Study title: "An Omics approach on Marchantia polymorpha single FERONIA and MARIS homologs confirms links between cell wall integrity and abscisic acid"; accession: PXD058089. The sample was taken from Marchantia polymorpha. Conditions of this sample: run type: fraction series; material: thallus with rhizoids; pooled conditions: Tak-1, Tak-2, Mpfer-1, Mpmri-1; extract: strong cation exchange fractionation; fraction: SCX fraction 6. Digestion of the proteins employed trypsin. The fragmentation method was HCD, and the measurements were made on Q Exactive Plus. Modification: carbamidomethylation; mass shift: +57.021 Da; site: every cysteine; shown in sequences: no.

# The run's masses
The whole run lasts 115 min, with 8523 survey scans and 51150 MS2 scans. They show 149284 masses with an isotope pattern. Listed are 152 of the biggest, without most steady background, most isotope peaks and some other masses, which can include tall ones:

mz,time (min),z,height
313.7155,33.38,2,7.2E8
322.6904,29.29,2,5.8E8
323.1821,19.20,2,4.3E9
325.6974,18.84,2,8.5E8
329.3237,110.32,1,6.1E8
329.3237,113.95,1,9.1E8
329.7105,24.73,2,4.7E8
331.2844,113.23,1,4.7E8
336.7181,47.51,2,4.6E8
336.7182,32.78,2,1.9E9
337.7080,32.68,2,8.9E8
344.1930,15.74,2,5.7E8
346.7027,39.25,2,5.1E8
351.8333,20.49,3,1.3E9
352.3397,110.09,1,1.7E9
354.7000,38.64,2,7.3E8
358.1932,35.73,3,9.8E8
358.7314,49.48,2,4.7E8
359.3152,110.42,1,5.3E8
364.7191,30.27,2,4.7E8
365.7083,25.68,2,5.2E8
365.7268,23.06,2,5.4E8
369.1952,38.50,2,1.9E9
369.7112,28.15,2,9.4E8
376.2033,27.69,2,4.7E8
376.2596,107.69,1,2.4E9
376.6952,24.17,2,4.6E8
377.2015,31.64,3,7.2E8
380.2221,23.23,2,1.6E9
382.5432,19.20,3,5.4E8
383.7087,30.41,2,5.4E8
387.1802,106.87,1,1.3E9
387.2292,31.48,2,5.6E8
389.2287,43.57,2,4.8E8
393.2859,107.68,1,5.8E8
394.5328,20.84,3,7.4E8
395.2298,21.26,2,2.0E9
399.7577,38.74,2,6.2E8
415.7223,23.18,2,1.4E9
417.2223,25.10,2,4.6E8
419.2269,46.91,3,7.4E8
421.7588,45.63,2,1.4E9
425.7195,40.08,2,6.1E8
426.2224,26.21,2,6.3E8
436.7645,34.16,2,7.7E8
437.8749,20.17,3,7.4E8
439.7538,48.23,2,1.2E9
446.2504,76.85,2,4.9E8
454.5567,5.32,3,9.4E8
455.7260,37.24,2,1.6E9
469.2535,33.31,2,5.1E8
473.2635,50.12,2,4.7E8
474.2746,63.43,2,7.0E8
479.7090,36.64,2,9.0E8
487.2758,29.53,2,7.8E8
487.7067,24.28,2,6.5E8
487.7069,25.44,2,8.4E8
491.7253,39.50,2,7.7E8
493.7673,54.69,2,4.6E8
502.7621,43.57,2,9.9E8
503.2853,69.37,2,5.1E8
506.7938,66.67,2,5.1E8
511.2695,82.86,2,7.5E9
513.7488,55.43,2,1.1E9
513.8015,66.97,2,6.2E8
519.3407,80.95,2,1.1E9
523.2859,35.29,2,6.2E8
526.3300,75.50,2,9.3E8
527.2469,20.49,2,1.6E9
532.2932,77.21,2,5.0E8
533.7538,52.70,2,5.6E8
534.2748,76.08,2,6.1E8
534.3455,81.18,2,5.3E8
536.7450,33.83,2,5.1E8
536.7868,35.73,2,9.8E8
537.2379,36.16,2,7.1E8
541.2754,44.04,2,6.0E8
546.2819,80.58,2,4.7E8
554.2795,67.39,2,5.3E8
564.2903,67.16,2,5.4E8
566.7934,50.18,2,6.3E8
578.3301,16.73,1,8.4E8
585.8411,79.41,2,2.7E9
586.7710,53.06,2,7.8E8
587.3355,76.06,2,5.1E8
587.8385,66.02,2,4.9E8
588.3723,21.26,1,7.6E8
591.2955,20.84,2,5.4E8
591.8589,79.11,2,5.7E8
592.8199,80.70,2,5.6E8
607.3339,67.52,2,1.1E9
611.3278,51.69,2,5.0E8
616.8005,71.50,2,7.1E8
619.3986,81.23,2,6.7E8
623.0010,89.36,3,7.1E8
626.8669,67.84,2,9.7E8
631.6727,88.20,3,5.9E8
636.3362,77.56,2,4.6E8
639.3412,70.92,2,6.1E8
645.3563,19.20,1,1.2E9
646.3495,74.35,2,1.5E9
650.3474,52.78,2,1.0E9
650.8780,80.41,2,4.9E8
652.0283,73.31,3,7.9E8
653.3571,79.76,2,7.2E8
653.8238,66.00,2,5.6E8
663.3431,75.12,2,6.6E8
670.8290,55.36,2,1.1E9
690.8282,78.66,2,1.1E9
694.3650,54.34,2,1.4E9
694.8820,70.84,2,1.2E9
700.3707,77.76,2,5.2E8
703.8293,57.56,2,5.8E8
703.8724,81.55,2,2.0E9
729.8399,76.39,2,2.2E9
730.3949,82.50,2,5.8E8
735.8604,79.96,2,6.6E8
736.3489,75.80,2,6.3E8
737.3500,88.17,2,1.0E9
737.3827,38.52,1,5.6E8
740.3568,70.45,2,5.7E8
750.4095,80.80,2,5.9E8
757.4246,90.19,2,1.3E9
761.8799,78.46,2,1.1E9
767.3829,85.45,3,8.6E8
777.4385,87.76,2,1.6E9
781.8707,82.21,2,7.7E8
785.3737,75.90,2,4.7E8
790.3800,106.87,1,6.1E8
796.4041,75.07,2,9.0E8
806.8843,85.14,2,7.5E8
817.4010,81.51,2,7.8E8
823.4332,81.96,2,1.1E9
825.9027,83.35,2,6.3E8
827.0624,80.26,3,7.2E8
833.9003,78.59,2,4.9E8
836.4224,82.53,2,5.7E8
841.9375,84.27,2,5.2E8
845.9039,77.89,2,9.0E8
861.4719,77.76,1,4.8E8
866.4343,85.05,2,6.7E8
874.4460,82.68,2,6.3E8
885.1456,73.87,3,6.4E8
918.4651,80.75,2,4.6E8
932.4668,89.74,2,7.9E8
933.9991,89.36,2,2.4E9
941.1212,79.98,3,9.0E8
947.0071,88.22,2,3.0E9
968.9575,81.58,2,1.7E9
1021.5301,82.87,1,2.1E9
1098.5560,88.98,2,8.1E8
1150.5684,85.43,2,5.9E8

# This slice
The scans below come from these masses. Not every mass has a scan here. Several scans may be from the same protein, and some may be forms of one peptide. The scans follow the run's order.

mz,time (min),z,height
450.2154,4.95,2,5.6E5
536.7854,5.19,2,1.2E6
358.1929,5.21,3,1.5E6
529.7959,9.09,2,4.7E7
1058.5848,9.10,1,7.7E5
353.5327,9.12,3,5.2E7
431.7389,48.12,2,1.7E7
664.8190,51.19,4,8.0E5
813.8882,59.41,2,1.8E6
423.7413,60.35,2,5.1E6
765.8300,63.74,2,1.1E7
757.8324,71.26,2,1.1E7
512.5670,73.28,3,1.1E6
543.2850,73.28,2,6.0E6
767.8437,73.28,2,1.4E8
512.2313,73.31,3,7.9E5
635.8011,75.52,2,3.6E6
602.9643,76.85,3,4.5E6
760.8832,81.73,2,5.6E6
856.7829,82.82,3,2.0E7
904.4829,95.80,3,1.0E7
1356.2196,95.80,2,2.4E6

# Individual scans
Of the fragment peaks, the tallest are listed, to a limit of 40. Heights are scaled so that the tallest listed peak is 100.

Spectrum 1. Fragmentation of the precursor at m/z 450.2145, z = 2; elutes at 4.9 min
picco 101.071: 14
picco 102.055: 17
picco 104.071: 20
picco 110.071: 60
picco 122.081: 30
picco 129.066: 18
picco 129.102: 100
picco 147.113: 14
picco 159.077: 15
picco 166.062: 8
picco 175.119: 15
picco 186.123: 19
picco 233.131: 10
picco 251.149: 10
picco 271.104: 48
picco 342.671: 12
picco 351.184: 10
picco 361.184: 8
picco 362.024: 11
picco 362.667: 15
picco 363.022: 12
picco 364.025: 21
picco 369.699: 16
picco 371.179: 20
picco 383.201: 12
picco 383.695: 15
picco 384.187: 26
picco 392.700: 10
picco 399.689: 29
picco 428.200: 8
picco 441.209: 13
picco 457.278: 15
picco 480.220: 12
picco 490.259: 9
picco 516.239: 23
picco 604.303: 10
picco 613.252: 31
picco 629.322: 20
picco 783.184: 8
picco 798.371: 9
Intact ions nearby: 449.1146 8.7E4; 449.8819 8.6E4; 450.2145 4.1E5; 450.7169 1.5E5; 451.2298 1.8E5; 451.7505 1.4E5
Sequence: TGKNDIHD
Confidence: high, 99%
Protein: AAA+ ATPase domain-containing protein (AXG93_3893s1160, A0A176WA38)
Interpreted peaks:
- 110.071: imm. H
- 159.077: b2
- 186.123: internal-GK
- 251.149: internal-IH
- 271.104: y2
- 362.667: y6-NH3^2
- 371.179: y6^2
- 383.201: b4-H2O
- 383.695: b7^2
- 384.187: y3
- 399.689: y7^2
- 441.209: precursor-H2O^2
- 480.220: internal-NDIH
- 516.239: b5
- 613.252: y5
- 629.322: b6
- 798.371: y7

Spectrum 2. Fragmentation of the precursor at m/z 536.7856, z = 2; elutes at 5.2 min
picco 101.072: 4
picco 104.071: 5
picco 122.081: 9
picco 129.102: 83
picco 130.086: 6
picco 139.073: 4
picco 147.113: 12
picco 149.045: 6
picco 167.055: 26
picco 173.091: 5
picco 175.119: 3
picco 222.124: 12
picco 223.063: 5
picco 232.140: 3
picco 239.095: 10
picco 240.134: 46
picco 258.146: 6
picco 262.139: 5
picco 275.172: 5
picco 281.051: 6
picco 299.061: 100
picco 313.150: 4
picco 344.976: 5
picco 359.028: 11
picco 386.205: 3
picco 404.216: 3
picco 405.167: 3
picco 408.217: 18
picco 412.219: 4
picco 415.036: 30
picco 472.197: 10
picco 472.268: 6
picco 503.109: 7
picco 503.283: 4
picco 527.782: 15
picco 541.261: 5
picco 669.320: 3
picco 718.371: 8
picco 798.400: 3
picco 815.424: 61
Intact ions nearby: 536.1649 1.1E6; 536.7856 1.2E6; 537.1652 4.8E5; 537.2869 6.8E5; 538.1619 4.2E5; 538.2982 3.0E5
Sequence: EKPSQVEQK
Confidence: high, 99%
Protein: AAA+ ATPase domain-containing protein (AXG93_3893s1160, A0A176WA38)
Interpreted peaks:
- 101.072: imm. Q
- 129.102: y1-H2O
- 130.086: y1-NH3
- 147.113: y1
- 240.134: b2-H2O
- 258.146: b2
- 275.172: y2
- 313.150: internal-PSQ
- 386.205: y3-H2O
- 404.216: y3
- 408.217: y7^2
- 412.219: internal-PSQV
- 472.268: y8^2
- 503.283: y4
- 527.782: precursor-H2O^2
- 541.261: internal-PSQVE
- 669.320: internal-PSQVEQ
- 718.371: y6
- 798.400: b7
- 815.424: y7

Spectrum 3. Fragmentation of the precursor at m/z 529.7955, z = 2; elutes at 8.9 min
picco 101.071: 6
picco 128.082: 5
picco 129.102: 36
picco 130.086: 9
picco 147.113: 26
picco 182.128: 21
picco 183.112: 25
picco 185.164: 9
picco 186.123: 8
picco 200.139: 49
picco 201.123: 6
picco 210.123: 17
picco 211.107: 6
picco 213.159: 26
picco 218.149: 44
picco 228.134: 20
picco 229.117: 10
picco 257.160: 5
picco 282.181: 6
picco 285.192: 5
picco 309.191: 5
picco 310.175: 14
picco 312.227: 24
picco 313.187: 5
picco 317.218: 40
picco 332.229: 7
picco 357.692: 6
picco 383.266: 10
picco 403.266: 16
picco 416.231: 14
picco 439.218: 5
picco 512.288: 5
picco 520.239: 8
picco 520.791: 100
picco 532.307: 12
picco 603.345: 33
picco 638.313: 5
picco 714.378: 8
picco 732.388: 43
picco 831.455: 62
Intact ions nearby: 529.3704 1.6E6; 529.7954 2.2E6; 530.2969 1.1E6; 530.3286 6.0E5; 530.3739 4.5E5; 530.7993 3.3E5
Sequence: QVVEAEAGKK
Confidence: high, 99%
Protein: Uncharacterized protein (Mp_1g07850, A0AAF6AMQ8)
Interpreted peaks:
- 101.071: a1
- 129.102: y1-H2O
- 130.086: y1-NH3
- 147.113: y1
- 186.123: internal-GK
- 200.139: a2
- 201.123: internal-VE-CO
- 210.123: b2-H2O
- 211.107: b2-NH3
- 228.134: b2
- 229.117: internal-VE
- 257.160: internal-AGK
- 309.191: b3-H2O
- 310.175: b3-NH3
- 332.229: y3
- 357.692: y7-H2O^2
- 403.266: y4
- 416.231: y8^2
- 439.218: b4-NH3
- 520.791: precursor-H2O^2
- 532.307: y5
- 603.345: y6
- 638.313: b6-H2O
- 714.378: y7-H2O
- 732.388: y7
- 831.455: y8

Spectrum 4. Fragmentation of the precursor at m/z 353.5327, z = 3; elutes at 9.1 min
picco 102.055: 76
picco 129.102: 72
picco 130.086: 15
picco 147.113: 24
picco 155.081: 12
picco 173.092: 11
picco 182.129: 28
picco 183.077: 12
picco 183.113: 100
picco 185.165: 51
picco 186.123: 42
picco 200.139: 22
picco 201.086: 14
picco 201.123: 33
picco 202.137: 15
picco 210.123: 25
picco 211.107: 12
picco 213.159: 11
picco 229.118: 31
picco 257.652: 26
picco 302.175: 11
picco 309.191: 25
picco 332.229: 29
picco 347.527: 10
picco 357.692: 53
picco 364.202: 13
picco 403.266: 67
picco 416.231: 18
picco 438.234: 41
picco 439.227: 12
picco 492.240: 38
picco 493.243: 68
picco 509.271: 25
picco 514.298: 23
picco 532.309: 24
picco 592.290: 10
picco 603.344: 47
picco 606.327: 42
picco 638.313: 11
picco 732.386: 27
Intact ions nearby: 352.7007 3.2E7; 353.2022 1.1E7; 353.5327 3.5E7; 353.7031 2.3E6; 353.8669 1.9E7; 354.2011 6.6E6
The same neutral mass as scan 3, in a different charge state and at about the same time. The peaks in common include scan 3's y1, y3, y4, y5, y6, y7 and y8^2.
Sequence: QVVEAEAGKK
Confidence: high, 99%
Protein: Uncharacterized protein (Mp_1g07850, A0AAF6AMQ8)
Interpreted peaks:
- 102.055: imm. E
- 129.102: y1-H2O
- 130.086: y1-NH3
- 147.113: y1
- 173.092: internal-EA-CO
- 183.077: internal-EA-H2O
- 186.123: internal-GK
- 200.139: a2
- 201.086: internal-EA
- 201.123: internal-VE-CO
- 202.137: y4^2
- 210.123: b2-H2O
- 211.107: b2-NH3
- 229.118: internal-VE
- 257.652: y5-H2O^2
- 302.175: y6^2
- 309.191: b3-H2O
- 332.229: y3
- 347.527: precursor-H2O^3
- 357.692: y7-H2O^2
- 403.266: y4
- 416.231: y8^2
- 438.234: b4-H2O
- 509.271: b5-H2O
- 514.298: y5-H2O
- 532.309: y5
- 603.344: y6
- 638.313: b6-H2O
- 732.386: y7

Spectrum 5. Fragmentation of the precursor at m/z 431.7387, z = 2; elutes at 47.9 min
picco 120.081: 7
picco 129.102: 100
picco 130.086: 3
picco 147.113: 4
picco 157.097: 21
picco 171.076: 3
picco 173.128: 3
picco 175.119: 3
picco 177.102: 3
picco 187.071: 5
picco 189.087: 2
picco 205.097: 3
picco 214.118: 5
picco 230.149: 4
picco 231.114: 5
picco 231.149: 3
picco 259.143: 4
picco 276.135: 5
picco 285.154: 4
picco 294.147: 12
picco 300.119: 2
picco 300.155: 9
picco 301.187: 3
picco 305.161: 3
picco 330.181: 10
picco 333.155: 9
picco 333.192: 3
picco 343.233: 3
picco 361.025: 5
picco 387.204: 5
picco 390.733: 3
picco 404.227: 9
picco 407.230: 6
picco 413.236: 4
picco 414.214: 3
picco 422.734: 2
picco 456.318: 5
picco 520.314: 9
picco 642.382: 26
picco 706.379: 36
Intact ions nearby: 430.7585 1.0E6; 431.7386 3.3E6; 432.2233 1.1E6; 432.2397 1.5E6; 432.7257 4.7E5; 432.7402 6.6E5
Sequence: GVGELLM(+15.99)K
Confidence: high, 99%
Protein: Uncharacterized protein (Mp_1g07850, A0AAF6AMQ8)
Interpreted peaks:
- 129.102: a2
- 130.086: y1-NH3
- 147.113: y1
- 157.097: b2
- 187.071: internal-GE
- 214.118: b3
- 230.149: y2-CH4SO
- 276.135: y2-H2O
- 294.147: y2
- 300.155: internal-GEL
- 343.233: y3-CH4SO
- 407.230: y3
- 413.236: internal-GELL
- 422.734: precursor-H2O^2
- 456.318: y4-CH4SO
- 520.314: y4
- 642.382: y6-CH4SO
- 706.379: y6

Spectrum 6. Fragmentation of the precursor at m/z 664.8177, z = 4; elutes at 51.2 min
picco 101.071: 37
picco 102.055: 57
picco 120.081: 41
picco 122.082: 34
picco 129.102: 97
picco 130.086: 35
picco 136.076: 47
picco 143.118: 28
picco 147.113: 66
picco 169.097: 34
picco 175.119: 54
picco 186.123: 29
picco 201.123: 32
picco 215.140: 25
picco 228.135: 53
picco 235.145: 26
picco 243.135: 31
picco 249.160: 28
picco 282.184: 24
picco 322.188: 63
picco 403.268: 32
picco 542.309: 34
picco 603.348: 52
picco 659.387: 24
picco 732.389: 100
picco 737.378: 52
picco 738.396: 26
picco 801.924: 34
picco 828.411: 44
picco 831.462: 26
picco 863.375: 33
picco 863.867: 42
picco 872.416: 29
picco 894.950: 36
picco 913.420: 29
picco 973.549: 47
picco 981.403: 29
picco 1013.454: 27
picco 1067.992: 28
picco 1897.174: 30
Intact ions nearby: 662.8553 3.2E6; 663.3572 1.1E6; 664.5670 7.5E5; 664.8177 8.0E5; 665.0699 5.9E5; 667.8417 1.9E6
Sequence: DGSNGHVAEGEESAEKQVVEAEAGKK selected as M+1
Confidence: medium, 80%
Runners-up: DGSN(+0.98)GHVAEGEESAEKQVVEAEAGKK - very low, 10%
Deamidation and a 13C precursor both add about 1 Da.
Protein: Uncharacterized protein (Mp_1g07850, A0AAF6AMQ8)
Interpreted peaks for the first candidate:
- 101.071: imm. Q
- 102.055: imm. E
- 129.102: y1-H2O
- 130.086: y1-NH3
- 147.113: y1
- 403.268: y4
- 603.348: y6
- 732.389: y7
- 801.924: y15^2
- 828.411: y24^3
- 831.462: y8
- 863.375: b17^2
- 894.950: y17^2

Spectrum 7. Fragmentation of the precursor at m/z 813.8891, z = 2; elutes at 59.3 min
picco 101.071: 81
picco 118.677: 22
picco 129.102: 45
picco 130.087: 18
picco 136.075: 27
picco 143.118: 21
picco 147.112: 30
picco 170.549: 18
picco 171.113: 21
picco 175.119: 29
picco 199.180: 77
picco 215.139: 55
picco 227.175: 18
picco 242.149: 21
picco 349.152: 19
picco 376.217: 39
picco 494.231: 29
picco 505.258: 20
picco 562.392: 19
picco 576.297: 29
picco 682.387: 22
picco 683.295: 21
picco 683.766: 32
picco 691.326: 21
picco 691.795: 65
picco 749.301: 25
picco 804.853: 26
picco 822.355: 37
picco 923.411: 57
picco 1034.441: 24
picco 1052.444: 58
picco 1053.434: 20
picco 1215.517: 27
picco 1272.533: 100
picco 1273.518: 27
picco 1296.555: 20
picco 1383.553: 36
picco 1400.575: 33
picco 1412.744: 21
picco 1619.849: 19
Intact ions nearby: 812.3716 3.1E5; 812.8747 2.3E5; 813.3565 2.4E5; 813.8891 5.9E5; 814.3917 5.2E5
Sequence: LLQGYETMDAETQK
Confidence: high, 99%
Protein: Uncharacterized protein (Mp_1g07850, A0AAF6AMQ8)
Interpreted peaks:
- 101.071: imm. Q
- 129.102: y1-H2O
- 130.087: y1-NH3
- 136.075: imm. Y
- 147.112: y1
- 199.180: a2
- 227.175: b2
- 242.149: internal-LQ
- 349.152: internal-QGY
- 376.217: y3
- 505.258: y4
- 576.297: y5
- 691.326: y6
- 691.795: y12-H2O^2
- 822.355: y7
- 923.411: y8
- 1034.441: b9-NH3
- 1052.444: y9
- 1215.517: y10
- 1272.533: y11
- 1383.553: y12-NH3
- 1400.575: y12

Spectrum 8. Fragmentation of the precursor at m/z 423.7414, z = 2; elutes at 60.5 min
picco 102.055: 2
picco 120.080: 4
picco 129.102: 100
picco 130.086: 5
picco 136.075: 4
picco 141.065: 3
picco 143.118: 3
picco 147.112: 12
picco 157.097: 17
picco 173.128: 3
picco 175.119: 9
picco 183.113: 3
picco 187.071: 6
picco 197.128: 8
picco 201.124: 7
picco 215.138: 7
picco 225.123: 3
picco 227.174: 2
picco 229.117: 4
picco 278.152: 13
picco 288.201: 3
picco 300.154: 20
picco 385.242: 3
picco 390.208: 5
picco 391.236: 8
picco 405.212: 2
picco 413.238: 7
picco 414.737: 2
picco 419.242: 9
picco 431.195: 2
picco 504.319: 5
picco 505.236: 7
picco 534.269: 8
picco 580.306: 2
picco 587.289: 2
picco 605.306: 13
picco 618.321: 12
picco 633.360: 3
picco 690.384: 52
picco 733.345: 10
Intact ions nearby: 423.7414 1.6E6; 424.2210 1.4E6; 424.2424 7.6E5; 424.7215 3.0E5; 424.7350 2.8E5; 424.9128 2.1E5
Compared with scan 5, this peptide measures about 15.99 Da lighter. The peaks in common include scan 5's b2 and y1. Shifted by that mass: that scan's y2 to 278.152, y3 to 391.236, y4 to 504.319, y6 to 690.384.
Sequence: GVGELLMK
Confidence: high, 99%
Protein: Uncharacterized protein (Mp_1g07850, A0AAF6AMQ8)
Interpreted peaks:
- 102.055: imm. E
- 129.102: a2
- 130.086: y1-NH3
- 147.112: y1
- 157.097: b2
- 187.071: internal-GE
- 227.174: internal-LL
- 278.152: y2
- 300.154: internal-GEL
- 391.236: y3
- 413.238: internal-GELL
- 414.737: precursor-H2O^2
- 504.319: y4
- 633.360: y5
- 690.384: y6

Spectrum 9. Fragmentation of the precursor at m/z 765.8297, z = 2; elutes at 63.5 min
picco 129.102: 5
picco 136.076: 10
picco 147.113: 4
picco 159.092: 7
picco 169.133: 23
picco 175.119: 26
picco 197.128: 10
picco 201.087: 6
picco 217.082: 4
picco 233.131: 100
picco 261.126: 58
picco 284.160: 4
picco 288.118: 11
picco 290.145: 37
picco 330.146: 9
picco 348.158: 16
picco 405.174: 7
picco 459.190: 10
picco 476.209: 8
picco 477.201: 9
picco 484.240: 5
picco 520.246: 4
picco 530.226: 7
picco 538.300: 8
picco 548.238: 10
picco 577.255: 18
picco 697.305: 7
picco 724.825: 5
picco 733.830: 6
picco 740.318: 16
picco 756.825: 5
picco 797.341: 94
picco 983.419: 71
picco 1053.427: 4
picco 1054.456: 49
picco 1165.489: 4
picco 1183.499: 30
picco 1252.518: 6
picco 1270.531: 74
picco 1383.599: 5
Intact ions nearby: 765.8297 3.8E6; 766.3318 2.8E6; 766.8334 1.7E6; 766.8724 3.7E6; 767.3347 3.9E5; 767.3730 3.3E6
Sequence: M(+15.99)LSEAWGYTADDR
Confidence: high, 99%
Protein: Uncharacterized protein (Mp_1g07850, A0AAF6AMQ8)
Interpreted peaks:
- 136.076: imm. Y
- 159.092: imm. W
- 175.119: y1
- 197.128: b2-CH4SO
- 201.087: internal-EA
- 217.082: internal-SE
- 233.131: a2
- 261.126: b2
- 284.160: b3-CH4SO
- 288.118: internal-SEA
- 290.145: y2
- 330.146: b3-H2O
- 348.158: b3
- 405.174: y3
- 459.190: b4-H2O
- 476.209: y4
- 477.201: b4
- 484.240: b5-CH4SO
- 520.246: a5
- 530.226: b5-H2O
- 548.238: b5
- 577.255: y5
- 733.830: precursor-CH4SO^2
- 740.318: y6
- 756.825: precursor-H2O^2
- 797.341: y7
- 983.419: y8
- 1054.456: y9
- 1165.489: y10-H2O
- 1183.499: y10
- 1252.518: y11-H2O
- 1270.531: y11

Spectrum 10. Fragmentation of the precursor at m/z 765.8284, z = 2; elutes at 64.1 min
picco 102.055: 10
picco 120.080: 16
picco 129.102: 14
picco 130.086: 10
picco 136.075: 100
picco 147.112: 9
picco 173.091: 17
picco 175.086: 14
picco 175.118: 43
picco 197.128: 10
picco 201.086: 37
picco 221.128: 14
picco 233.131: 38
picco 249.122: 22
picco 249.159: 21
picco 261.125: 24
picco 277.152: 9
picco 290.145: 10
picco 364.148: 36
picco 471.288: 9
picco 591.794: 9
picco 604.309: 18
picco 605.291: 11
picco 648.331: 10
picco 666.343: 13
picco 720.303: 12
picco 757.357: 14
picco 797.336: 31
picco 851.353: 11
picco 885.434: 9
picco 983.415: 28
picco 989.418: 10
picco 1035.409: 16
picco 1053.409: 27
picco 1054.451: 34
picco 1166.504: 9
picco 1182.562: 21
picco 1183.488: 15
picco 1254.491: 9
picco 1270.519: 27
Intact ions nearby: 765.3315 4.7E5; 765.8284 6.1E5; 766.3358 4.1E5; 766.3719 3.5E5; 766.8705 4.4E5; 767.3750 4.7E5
The same precursor as scan 9. Shared peaks include scan 9's b2, y1, y2, y7, y8, y9, y10 and y11.
Sequence: M(+15.99)LSEAWGYTADDR
Confidence: high, 99%
Protein: Uncharacterized protein (Mp_1g07850, A0AAF6AMQ8)
Interpreted peaks:
- 102.055: imm. E
- 136.075: imm. Y
- 173.091: internal-TA
- 175.118: y1
- 197.128: b2-CH4SO
- 201.086: internal-EA
- 233.131: a2
- 261.125: b2
- 290.145: y2
- 797.336: y7
- 983.415: y8
- 1054.451: y9
- 1183.488: y10
- 1270.519: y11

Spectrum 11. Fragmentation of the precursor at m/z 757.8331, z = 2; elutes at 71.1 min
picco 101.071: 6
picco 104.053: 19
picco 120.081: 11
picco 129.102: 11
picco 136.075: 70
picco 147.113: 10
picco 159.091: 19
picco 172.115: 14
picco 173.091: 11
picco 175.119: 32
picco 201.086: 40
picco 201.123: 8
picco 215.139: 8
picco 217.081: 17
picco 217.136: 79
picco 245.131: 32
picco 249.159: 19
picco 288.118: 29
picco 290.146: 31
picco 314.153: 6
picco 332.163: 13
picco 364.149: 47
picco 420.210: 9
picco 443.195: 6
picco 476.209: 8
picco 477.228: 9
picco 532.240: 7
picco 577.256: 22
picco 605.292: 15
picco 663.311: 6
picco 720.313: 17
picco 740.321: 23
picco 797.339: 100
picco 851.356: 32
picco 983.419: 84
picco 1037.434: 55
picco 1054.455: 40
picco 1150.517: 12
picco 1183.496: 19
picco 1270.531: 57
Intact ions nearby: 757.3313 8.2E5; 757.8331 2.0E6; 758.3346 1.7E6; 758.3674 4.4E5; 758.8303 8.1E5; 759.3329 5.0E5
Relative to scan 10, the neutral mass is about 15.99 Da lighter. Recurring here: that scan's y1, y2, y7, y8, y9, y10 and y11. Shifted by that mass: that scan's b2 to 245.131.
Sequence: MLSEAWGYTADDR
Confidence: high, 99%
Protein: Uncharacterized protein (Mp_1g07850, A0AAF6AMQ8)
Interpreted peaks:
- 104.053: imm. M
- 136.075: imm. Y
- 159.091: imm. W
- 173.091: internal-TA
- 175.119: y1
- 201.123: internal-LS
- 217.081: internal-SE
- 217.136: a2
- 245.131: b2
- 288.118: internal-SEA
- 290.146: y2
- 314.153: b3-H2O
- 332.163: b3
- 443.195: b4-H2O
- 476.209: y4
- 532.240: b5
- 577.256: y5
- 740.321: y6
- 797.339: y7
- 983.419: y8
- 1037.434: y9-NH3
- 1054.455: y9
- 1183.496: y10
- 1270.531: y11
Probable co-eluting peptide: AEYIWMDGQEGSK (2+), giving y1 147.113, b2 201.086, b3 364.149, y4 420.210, b5 663.311, y7 720.313, y8 851.356, y10 1150.517

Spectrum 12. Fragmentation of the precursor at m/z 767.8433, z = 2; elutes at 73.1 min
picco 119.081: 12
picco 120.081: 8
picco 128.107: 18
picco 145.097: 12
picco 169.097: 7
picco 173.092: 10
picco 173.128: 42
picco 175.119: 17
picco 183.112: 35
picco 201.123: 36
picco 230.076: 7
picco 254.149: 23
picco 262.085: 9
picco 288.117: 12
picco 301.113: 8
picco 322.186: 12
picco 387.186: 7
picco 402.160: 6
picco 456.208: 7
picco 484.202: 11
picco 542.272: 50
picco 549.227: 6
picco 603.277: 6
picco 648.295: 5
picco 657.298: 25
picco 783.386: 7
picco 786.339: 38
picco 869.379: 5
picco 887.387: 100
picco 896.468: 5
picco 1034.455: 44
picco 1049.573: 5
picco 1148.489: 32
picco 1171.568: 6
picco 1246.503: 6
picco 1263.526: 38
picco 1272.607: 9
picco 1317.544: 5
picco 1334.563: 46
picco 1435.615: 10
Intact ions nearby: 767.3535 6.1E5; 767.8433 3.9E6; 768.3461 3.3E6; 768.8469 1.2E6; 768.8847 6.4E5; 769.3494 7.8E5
Sequence: VTADNFTEDGYFR
Confidence: high, 99%
Protein: Uncharacterized protein (Mp_1g07850, A0AAF6AMQ8)
Interpreted peaks:
- 120.081: imm. F
- 145.097: internal-TA-CO
- 173.092: internal-TA
- 173.128: a2
- 175.119: y1
- 183.112: b2-H2O
- 201.123: b2
- 230.076: internal-DN
- 254.149: b3-H2O
- 288.117: internal-TAD
- 301.113: internal-ADN
- 322.186: y2
- 387.186: b4
- 402.160: internal-TADN
- 484.202: b5-NH3
- 542.272: y4
- 648.295: b6
- 657.298: y5
- 786.339: y6
- 869.379: y7-H2O
- 887.387: y7
- 1034.455: y8
- 1148.489: y9
- 1246.503: y10-NH3
- 1263.526: y10
- 1317.544: y11-NH3
- 1334.563: y11
- 1435.615: y12

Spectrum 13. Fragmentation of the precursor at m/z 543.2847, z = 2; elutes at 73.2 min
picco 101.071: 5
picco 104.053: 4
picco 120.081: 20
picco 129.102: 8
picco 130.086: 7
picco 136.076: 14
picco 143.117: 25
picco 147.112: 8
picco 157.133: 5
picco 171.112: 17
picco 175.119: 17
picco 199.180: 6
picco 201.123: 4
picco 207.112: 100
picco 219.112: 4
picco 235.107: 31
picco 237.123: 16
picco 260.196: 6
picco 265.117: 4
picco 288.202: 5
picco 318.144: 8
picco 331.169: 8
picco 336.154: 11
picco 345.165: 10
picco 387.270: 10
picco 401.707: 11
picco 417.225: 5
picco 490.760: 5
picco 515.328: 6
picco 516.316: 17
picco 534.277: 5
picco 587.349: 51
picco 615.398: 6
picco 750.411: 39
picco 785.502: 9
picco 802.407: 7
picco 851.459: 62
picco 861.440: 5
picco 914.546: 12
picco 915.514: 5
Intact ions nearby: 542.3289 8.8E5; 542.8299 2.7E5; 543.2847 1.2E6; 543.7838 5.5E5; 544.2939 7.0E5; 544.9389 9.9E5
Sequence: SFTYAEVLR
Confidence: high, 99%
Protein: Uncharacterized protein (Mp_1g07850, A0AAF6AMQ8)
Interpreted peaks:
- 120.081: imm. F
- 136.076: imm. Y
- 175.119: y1
- 207.112: a2
- 235.107: b2
- 237.123: internal-TY-CO
- 265.117: internal-TY
- 288.202: y2
- 318.144: b3-H2O
- 336.154: b3
- 387.270: y3
- 417.225: y7-H2O^2
- 490.760: y8-H2O^2
- 516.316: y4
- 534.277: precursor-H2O^2
- 587.349: y5
- 750.411: y6
- 851.459: y7

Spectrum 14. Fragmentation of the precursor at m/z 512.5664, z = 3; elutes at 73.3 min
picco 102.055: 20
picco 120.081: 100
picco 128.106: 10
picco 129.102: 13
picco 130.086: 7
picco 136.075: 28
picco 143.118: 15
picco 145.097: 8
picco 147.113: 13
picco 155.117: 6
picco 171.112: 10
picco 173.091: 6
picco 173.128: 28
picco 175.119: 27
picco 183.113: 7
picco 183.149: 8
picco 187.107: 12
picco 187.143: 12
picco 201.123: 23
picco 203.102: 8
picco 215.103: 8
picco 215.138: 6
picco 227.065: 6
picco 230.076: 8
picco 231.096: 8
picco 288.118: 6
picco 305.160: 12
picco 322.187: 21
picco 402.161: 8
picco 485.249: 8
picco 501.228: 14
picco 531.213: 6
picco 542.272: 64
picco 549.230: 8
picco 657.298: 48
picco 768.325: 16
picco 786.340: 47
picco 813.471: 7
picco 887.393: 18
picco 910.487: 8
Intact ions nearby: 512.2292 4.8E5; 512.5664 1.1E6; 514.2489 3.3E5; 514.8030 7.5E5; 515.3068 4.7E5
Sequence: VTADNFTEDGYFR selected as M+1
Confidence: high, 99%
Protein: Uncharacterized protein (Mp_1g07850, A0AAF6AMQ8)
Interpreted peaks:
- 102.055: imm. E
- 120.081: imm. F
- 136.075: imm. Y
- 145.097: internal-TA-CO
- 173.091: internal-TA
- 173.128: a2
- 175.119: y1
- 183.113: b2-H2O
- 201.123: b2
- 203.102: internal-TE-CO
- 230.076: internal-DN
- 231.096: internal-TE
- 288.118: internal-TAD
- 305.160: y2-NH3
- 322.187: y2
- 402.161: internal-TADN
- 485.249: y3
- 501.228: b5
- 542.272: y4
- 657.298: y5
- 768.325: y6-H2O
- 786.340: y6
- 887.393: y7

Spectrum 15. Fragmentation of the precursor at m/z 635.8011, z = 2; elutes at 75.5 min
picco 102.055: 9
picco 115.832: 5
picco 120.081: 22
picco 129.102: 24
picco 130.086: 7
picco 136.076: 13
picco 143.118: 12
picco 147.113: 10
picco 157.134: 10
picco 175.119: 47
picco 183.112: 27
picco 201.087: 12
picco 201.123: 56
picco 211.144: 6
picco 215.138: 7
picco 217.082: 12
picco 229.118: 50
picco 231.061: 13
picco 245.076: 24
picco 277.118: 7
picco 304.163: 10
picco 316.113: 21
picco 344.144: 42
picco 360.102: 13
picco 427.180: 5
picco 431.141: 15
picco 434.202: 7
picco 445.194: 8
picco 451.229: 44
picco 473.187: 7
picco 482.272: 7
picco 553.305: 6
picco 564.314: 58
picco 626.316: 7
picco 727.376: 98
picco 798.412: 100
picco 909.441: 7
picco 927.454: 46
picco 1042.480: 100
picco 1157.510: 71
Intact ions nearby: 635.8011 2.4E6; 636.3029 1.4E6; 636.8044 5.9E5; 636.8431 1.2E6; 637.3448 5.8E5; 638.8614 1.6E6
Sequence: LDDEAYLFER
Confidence: high, 99%
Protein: AAA+ ATPase domain-containing protein (AXG93_3893s1160, A0A176WA38)
Interpreted peaks:
- 102.055: imm. E
- 120.081: imm. F
- 136.076: imm. Y
- 175.119: y1
- 201.087: internal-EA
- 201.123: a2
- 217.082: internal-DE-CO
- 229.118: b2
- 231.061: internal-DD
- 245.076: internal-DE
- 277.118: internal-FE
- 304.163: y2
- 316.113: internal-DEA
- 344.144: b3
- 360.102: internal-DDE
- 431.141: internal-DDEA
- 434.202: y3-NH3
- 445.194: a4
- 451.229: y3
- 473.187: b4
- 564.314: y4
- 727.376: y5
- 798.412: y6
- 909.441: y7-H2O
- 927.454: y7
- 1042.480: y8
- 1157.510: y9

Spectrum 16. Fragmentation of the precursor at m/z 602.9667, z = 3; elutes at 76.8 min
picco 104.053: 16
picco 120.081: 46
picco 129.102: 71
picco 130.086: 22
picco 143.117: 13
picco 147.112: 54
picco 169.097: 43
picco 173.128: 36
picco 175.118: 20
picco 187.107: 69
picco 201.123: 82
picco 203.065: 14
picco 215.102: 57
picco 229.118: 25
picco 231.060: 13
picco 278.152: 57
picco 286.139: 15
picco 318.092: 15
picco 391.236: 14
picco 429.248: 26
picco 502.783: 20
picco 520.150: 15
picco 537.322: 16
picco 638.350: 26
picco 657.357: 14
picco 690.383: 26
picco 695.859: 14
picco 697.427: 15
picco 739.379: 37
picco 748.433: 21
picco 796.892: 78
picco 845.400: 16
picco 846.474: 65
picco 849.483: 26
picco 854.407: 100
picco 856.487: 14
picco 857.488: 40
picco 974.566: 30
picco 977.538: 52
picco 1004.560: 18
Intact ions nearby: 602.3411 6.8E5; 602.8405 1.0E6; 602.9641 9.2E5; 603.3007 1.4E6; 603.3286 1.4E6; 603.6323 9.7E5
Compared with scan 8, this peptide measures about 960.41 Da heavier. Shared peaks include that scan's y1, y2, y3 and y6.
Sequence: VDDSDSDVKGVGELLMK
Confidence: high, 99%
Protein: Uncharacterized protein (Mp_1g07850, A0AAF6AMQ8)
Interpreted peaks:
- 104.053: imm. M
- 129.102: y1-H2O
- 130.086: y1-NH3
- 147.112: y1
- 187.107: a2
- 203.065: internal-DS
- 215.102: b2
- 231.060: internal-DD
- 278.152: y2
- 318.092: internal-DDS
- 391.236: y3
- 537.322: y10^2
- 638.350: y12^2
- 690.383: y6
- 695.859: y13^2
- 739.379: y14^2
- 796.892: y15^2
- 845.400: y16-H2O^2
- 846.474: y8
- 854.407: y16^2
- 974.566: y9
Probable co-eluting peptide: VEGATFEILAR (2+), giving y1 175.118, b2 229.118, b3 286.139, y6 748.433, y7 849.483, y9 977.538

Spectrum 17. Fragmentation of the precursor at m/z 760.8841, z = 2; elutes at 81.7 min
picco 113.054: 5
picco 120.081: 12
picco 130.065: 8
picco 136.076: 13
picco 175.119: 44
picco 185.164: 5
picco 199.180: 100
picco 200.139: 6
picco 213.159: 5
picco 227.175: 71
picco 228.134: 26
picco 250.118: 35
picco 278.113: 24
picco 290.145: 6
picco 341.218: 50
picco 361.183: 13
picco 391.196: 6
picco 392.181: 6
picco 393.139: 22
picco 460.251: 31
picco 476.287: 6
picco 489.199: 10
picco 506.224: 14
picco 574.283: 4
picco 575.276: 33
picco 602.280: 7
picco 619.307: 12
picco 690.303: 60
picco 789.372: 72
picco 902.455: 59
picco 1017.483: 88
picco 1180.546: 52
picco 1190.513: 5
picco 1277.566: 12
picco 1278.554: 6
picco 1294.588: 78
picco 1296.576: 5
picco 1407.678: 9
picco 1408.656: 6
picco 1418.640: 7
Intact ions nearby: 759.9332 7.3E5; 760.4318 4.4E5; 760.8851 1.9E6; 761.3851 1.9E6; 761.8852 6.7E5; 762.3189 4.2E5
Sequence: ILNYDLVDDVADR
Confidence: high, 99%
Protein: AAA+ ATPase domain-containing protein (AXG93_3893s1160, A0A176WA38)
Interpreted peaks:
- 136.076: imm. Y
- 175.119: y1
- 185.164: internal-LV-CO
- 199.180: a2
- 200.139: internal-LN-CO
- 213.159: internal-LV
- 227.175: b2
- 228.134: internal-LN
- 250.118: internal-NY-CO
- 278.113: internal-NY
- 290.145: y2
- 341.218: b3
- 361.183: y3
- 391.196: internal-LNY
- 392.181: internal-YDL
- 393.139: internal-NYD
- 460.251: y4
- 506.224: internal-LNYD
- 575.276: y5
- 602.280: b5-NH3
- 619.307: b5
- 690.303: y6
- 789.372: y7
- 902.455: y8
- 1017.483: y9
- 1180.546: y10
- 1277.566: y11-NH3
- 1294.588: y11
- 1407.678: y12

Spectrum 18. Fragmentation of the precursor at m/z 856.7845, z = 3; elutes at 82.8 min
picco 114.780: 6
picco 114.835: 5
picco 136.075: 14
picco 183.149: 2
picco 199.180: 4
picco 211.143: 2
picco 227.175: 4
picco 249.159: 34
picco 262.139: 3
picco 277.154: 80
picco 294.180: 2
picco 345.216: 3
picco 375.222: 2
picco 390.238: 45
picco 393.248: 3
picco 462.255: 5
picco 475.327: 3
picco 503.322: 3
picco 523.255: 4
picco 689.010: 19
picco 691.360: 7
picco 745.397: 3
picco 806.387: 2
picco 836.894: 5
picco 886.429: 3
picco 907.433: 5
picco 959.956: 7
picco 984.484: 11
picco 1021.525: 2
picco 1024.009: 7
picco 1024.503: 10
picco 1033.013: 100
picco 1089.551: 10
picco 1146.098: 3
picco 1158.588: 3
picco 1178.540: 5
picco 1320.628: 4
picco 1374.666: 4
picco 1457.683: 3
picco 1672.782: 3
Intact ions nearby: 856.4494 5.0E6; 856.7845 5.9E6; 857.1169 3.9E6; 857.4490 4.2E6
Sequence: LYILPPVVNTHGNEITDTQSLDK selected as M+1
Confidence: high, 99%
Protein: Uncharacterized protein (Mp_1g07850, A0AAF6AMQ8)
Interpreted peaks:
- 136.075: imm. Y
- 183.149: internal-LP-CO
- 199.180: internal-IL-CO
- 211.143: internal-LP
- 227.175: internal-IL
- 249.159: a2
- 262.139: y2
- 277.154: b2
- 294.180: internal-PPV
- 375.222: y3
- 390.238: b3
- 393.248: internal-PPVV
- 462.255: y4
- 475.327: a4
- 503.322: b4
- 691.360: y6
- 806.387: y7
- 836.894: y15^2
- 886.429: y16^2
- 907.433: y8
- 984.484: y18^2
- 1024.009: y19-H2O^2
- 1024.503: y19-NH3^2
- 1033.013: y19^2
- 1089.551: y20^2
- 1146.098: y21^2
- 1320.628: y12
- 1457.683: y13
- 1672.782: y15

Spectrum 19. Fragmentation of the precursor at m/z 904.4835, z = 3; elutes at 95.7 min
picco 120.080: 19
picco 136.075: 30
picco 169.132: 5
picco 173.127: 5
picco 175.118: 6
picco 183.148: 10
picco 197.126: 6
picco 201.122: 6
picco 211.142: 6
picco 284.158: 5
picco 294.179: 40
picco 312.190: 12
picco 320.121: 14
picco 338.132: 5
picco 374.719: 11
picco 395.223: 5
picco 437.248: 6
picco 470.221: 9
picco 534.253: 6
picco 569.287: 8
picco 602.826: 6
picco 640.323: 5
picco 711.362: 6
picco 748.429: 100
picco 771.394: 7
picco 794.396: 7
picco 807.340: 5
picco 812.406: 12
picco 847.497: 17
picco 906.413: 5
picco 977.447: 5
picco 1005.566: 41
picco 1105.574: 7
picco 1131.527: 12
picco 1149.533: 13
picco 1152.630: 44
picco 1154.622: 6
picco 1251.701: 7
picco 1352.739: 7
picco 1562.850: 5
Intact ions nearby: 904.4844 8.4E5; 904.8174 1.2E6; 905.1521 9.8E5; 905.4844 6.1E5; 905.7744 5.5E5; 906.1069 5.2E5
Sequence: SSYPVSGEVAATPITVFTGVPTIYVR
Confidence: high, 99%
Protein: Uncharacterized protein (Mp_1g07850, A0AAF6AMQ8)
Interpreted peaks:
- 120.080: imm. F
- 136.075: imm. Y
- 169.132: internal-PV-CO
- 173.127: internal-TV-CO
- 175.118: y1
- 183.148: internal-PI-CO
- 197.126: internal-PV
- 201.122: internal-TV
- 211.142: internal-PI
- 284.158: internal-PVS
- 294.179: internal-TPI-H2O
- 312.190: internal-TPI
- 320.121: b3-H2O
- 338.132: b3
- 374.719: y6^2
- 437.248: y3
- 470.221: internal-PVSGE
- 534.253: b5
- 569.287: internal-PVSGEV
- 748.429: y6
- 807.340: b8
- 847.497: y7
- 906.413: b9
- 977.447: b10
- 1005.566: y9
- 1131.527: b12-H2O
- 1149.533: b12
- 1152.630: y10
- 1251.701: y11
- 1352.739: y12

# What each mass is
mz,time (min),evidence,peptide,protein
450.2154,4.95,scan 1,TGKNDIHD,AAA+ ATPase domain-containing protein (A0A176WA38)
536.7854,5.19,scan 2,EKPSQVEQK,AAA+ ATPase domain-containing protein (A0A176WA38)
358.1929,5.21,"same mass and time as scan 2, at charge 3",EKPSQVEQK,AAA+ ATPase domain-containing protein (A0A176WA38)
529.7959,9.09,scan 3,QVVEAEAGKK,Uncharacterized protein (A0AAF6AMQ8)
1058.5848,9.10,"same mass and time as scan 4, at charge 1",QVVEAEAGKK,Uncharacterized protein (A0AAF6AMQ8)
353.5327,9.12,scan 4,QVVEAEAGKK,Uncharacterized protein (A0AAF6AMQ8)
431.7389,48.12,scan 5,GVGELLM(+15.99)K,Uncharacterized protein (A0AAF6AMQ8)
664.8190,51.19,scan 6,DGSNGHVAEGEESAEKQVVEAEAGKK selected as M+1 (uncertain),Uncharacterized protein (A0AAF6AMQ8)
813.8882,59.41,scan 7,LLQGYETMDAETQK,Uncharacterized protein (A0AAF6AMQ8)
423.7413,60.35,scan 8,GVGELLMK,Uncharacterized protein (A0AAF6AMQ8)
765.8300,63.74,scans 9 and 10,M(+15.99)LSEAWGYTADDR,Uncharacterized protein (A0AAF6AMQ8)
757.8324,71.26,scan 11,MLSEAWGYTADDR,Uncharacterized protein (A0AAF6AMQ8)
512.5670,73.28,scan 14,VTADNFTEDGYFR selected as M+1,Uncharacterized protein (A0AAF6AMQ8)
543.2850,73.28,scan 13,SFTYAEVLR,Uncharacterized protein (A0AAF6AMQ8)
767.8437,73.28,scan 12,VTADNFTEDGYFR,Uncharacterized protein (A0AAF6AMQ8)
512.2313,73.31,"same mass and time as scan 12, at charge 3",VTADNFTEDGYFR,Uncharacterized protein (A0AAF6AMQ8)
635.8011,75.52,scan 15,LDDEAYLFER,AAA+ ATPase domain-containing protein (A0A176WA38)
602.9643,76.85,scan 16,VDDSDSDVKGVGELLMK,Uncharacterized protein (A0AAF6AMQ8)
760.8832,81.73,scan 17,ILNYDLVDDVADR,AAA+ ATPase domain-containing protein (A0A176WA38)
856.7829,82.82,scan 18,LYILPPVVNTHGNEITDTQSLDK selected as M+1,Uncharacterized protein (A0AAF6AMQ8)
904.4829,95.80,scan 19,SSYPVSGEVAATPITVFTGVPTIYVR,Uncharacterized protein (A0AAF6AMQ8)
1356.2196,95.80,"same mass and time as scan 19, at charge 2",SSYPVSGEVAATPITVFTGVPTIYVR,Uncharacterized protein (A0AAF6AMQ8)

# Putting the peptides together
- Scans 1, 2, 15 and 17: 4 peptides of AAA+ ATPase domain-containing protein (AXG93_3893s1160, A0A176WA38). These scans cover residues 163-171, 864-873, 963-975 and 1164-1171 of its 1171 residues.
- Scans 3, 4, 5, 6, 7, 8, 9, 10, 11, 12, 13, 14, 16, 18 and 19: 10 peptides of Uncharacterized protein (Mp_1g07850, A0AAF6AMQ8). These scans cover residues 89-97, 110-135, 211-233, 279-291, 335-374, 446-462 and 476-488 of its 622 residues.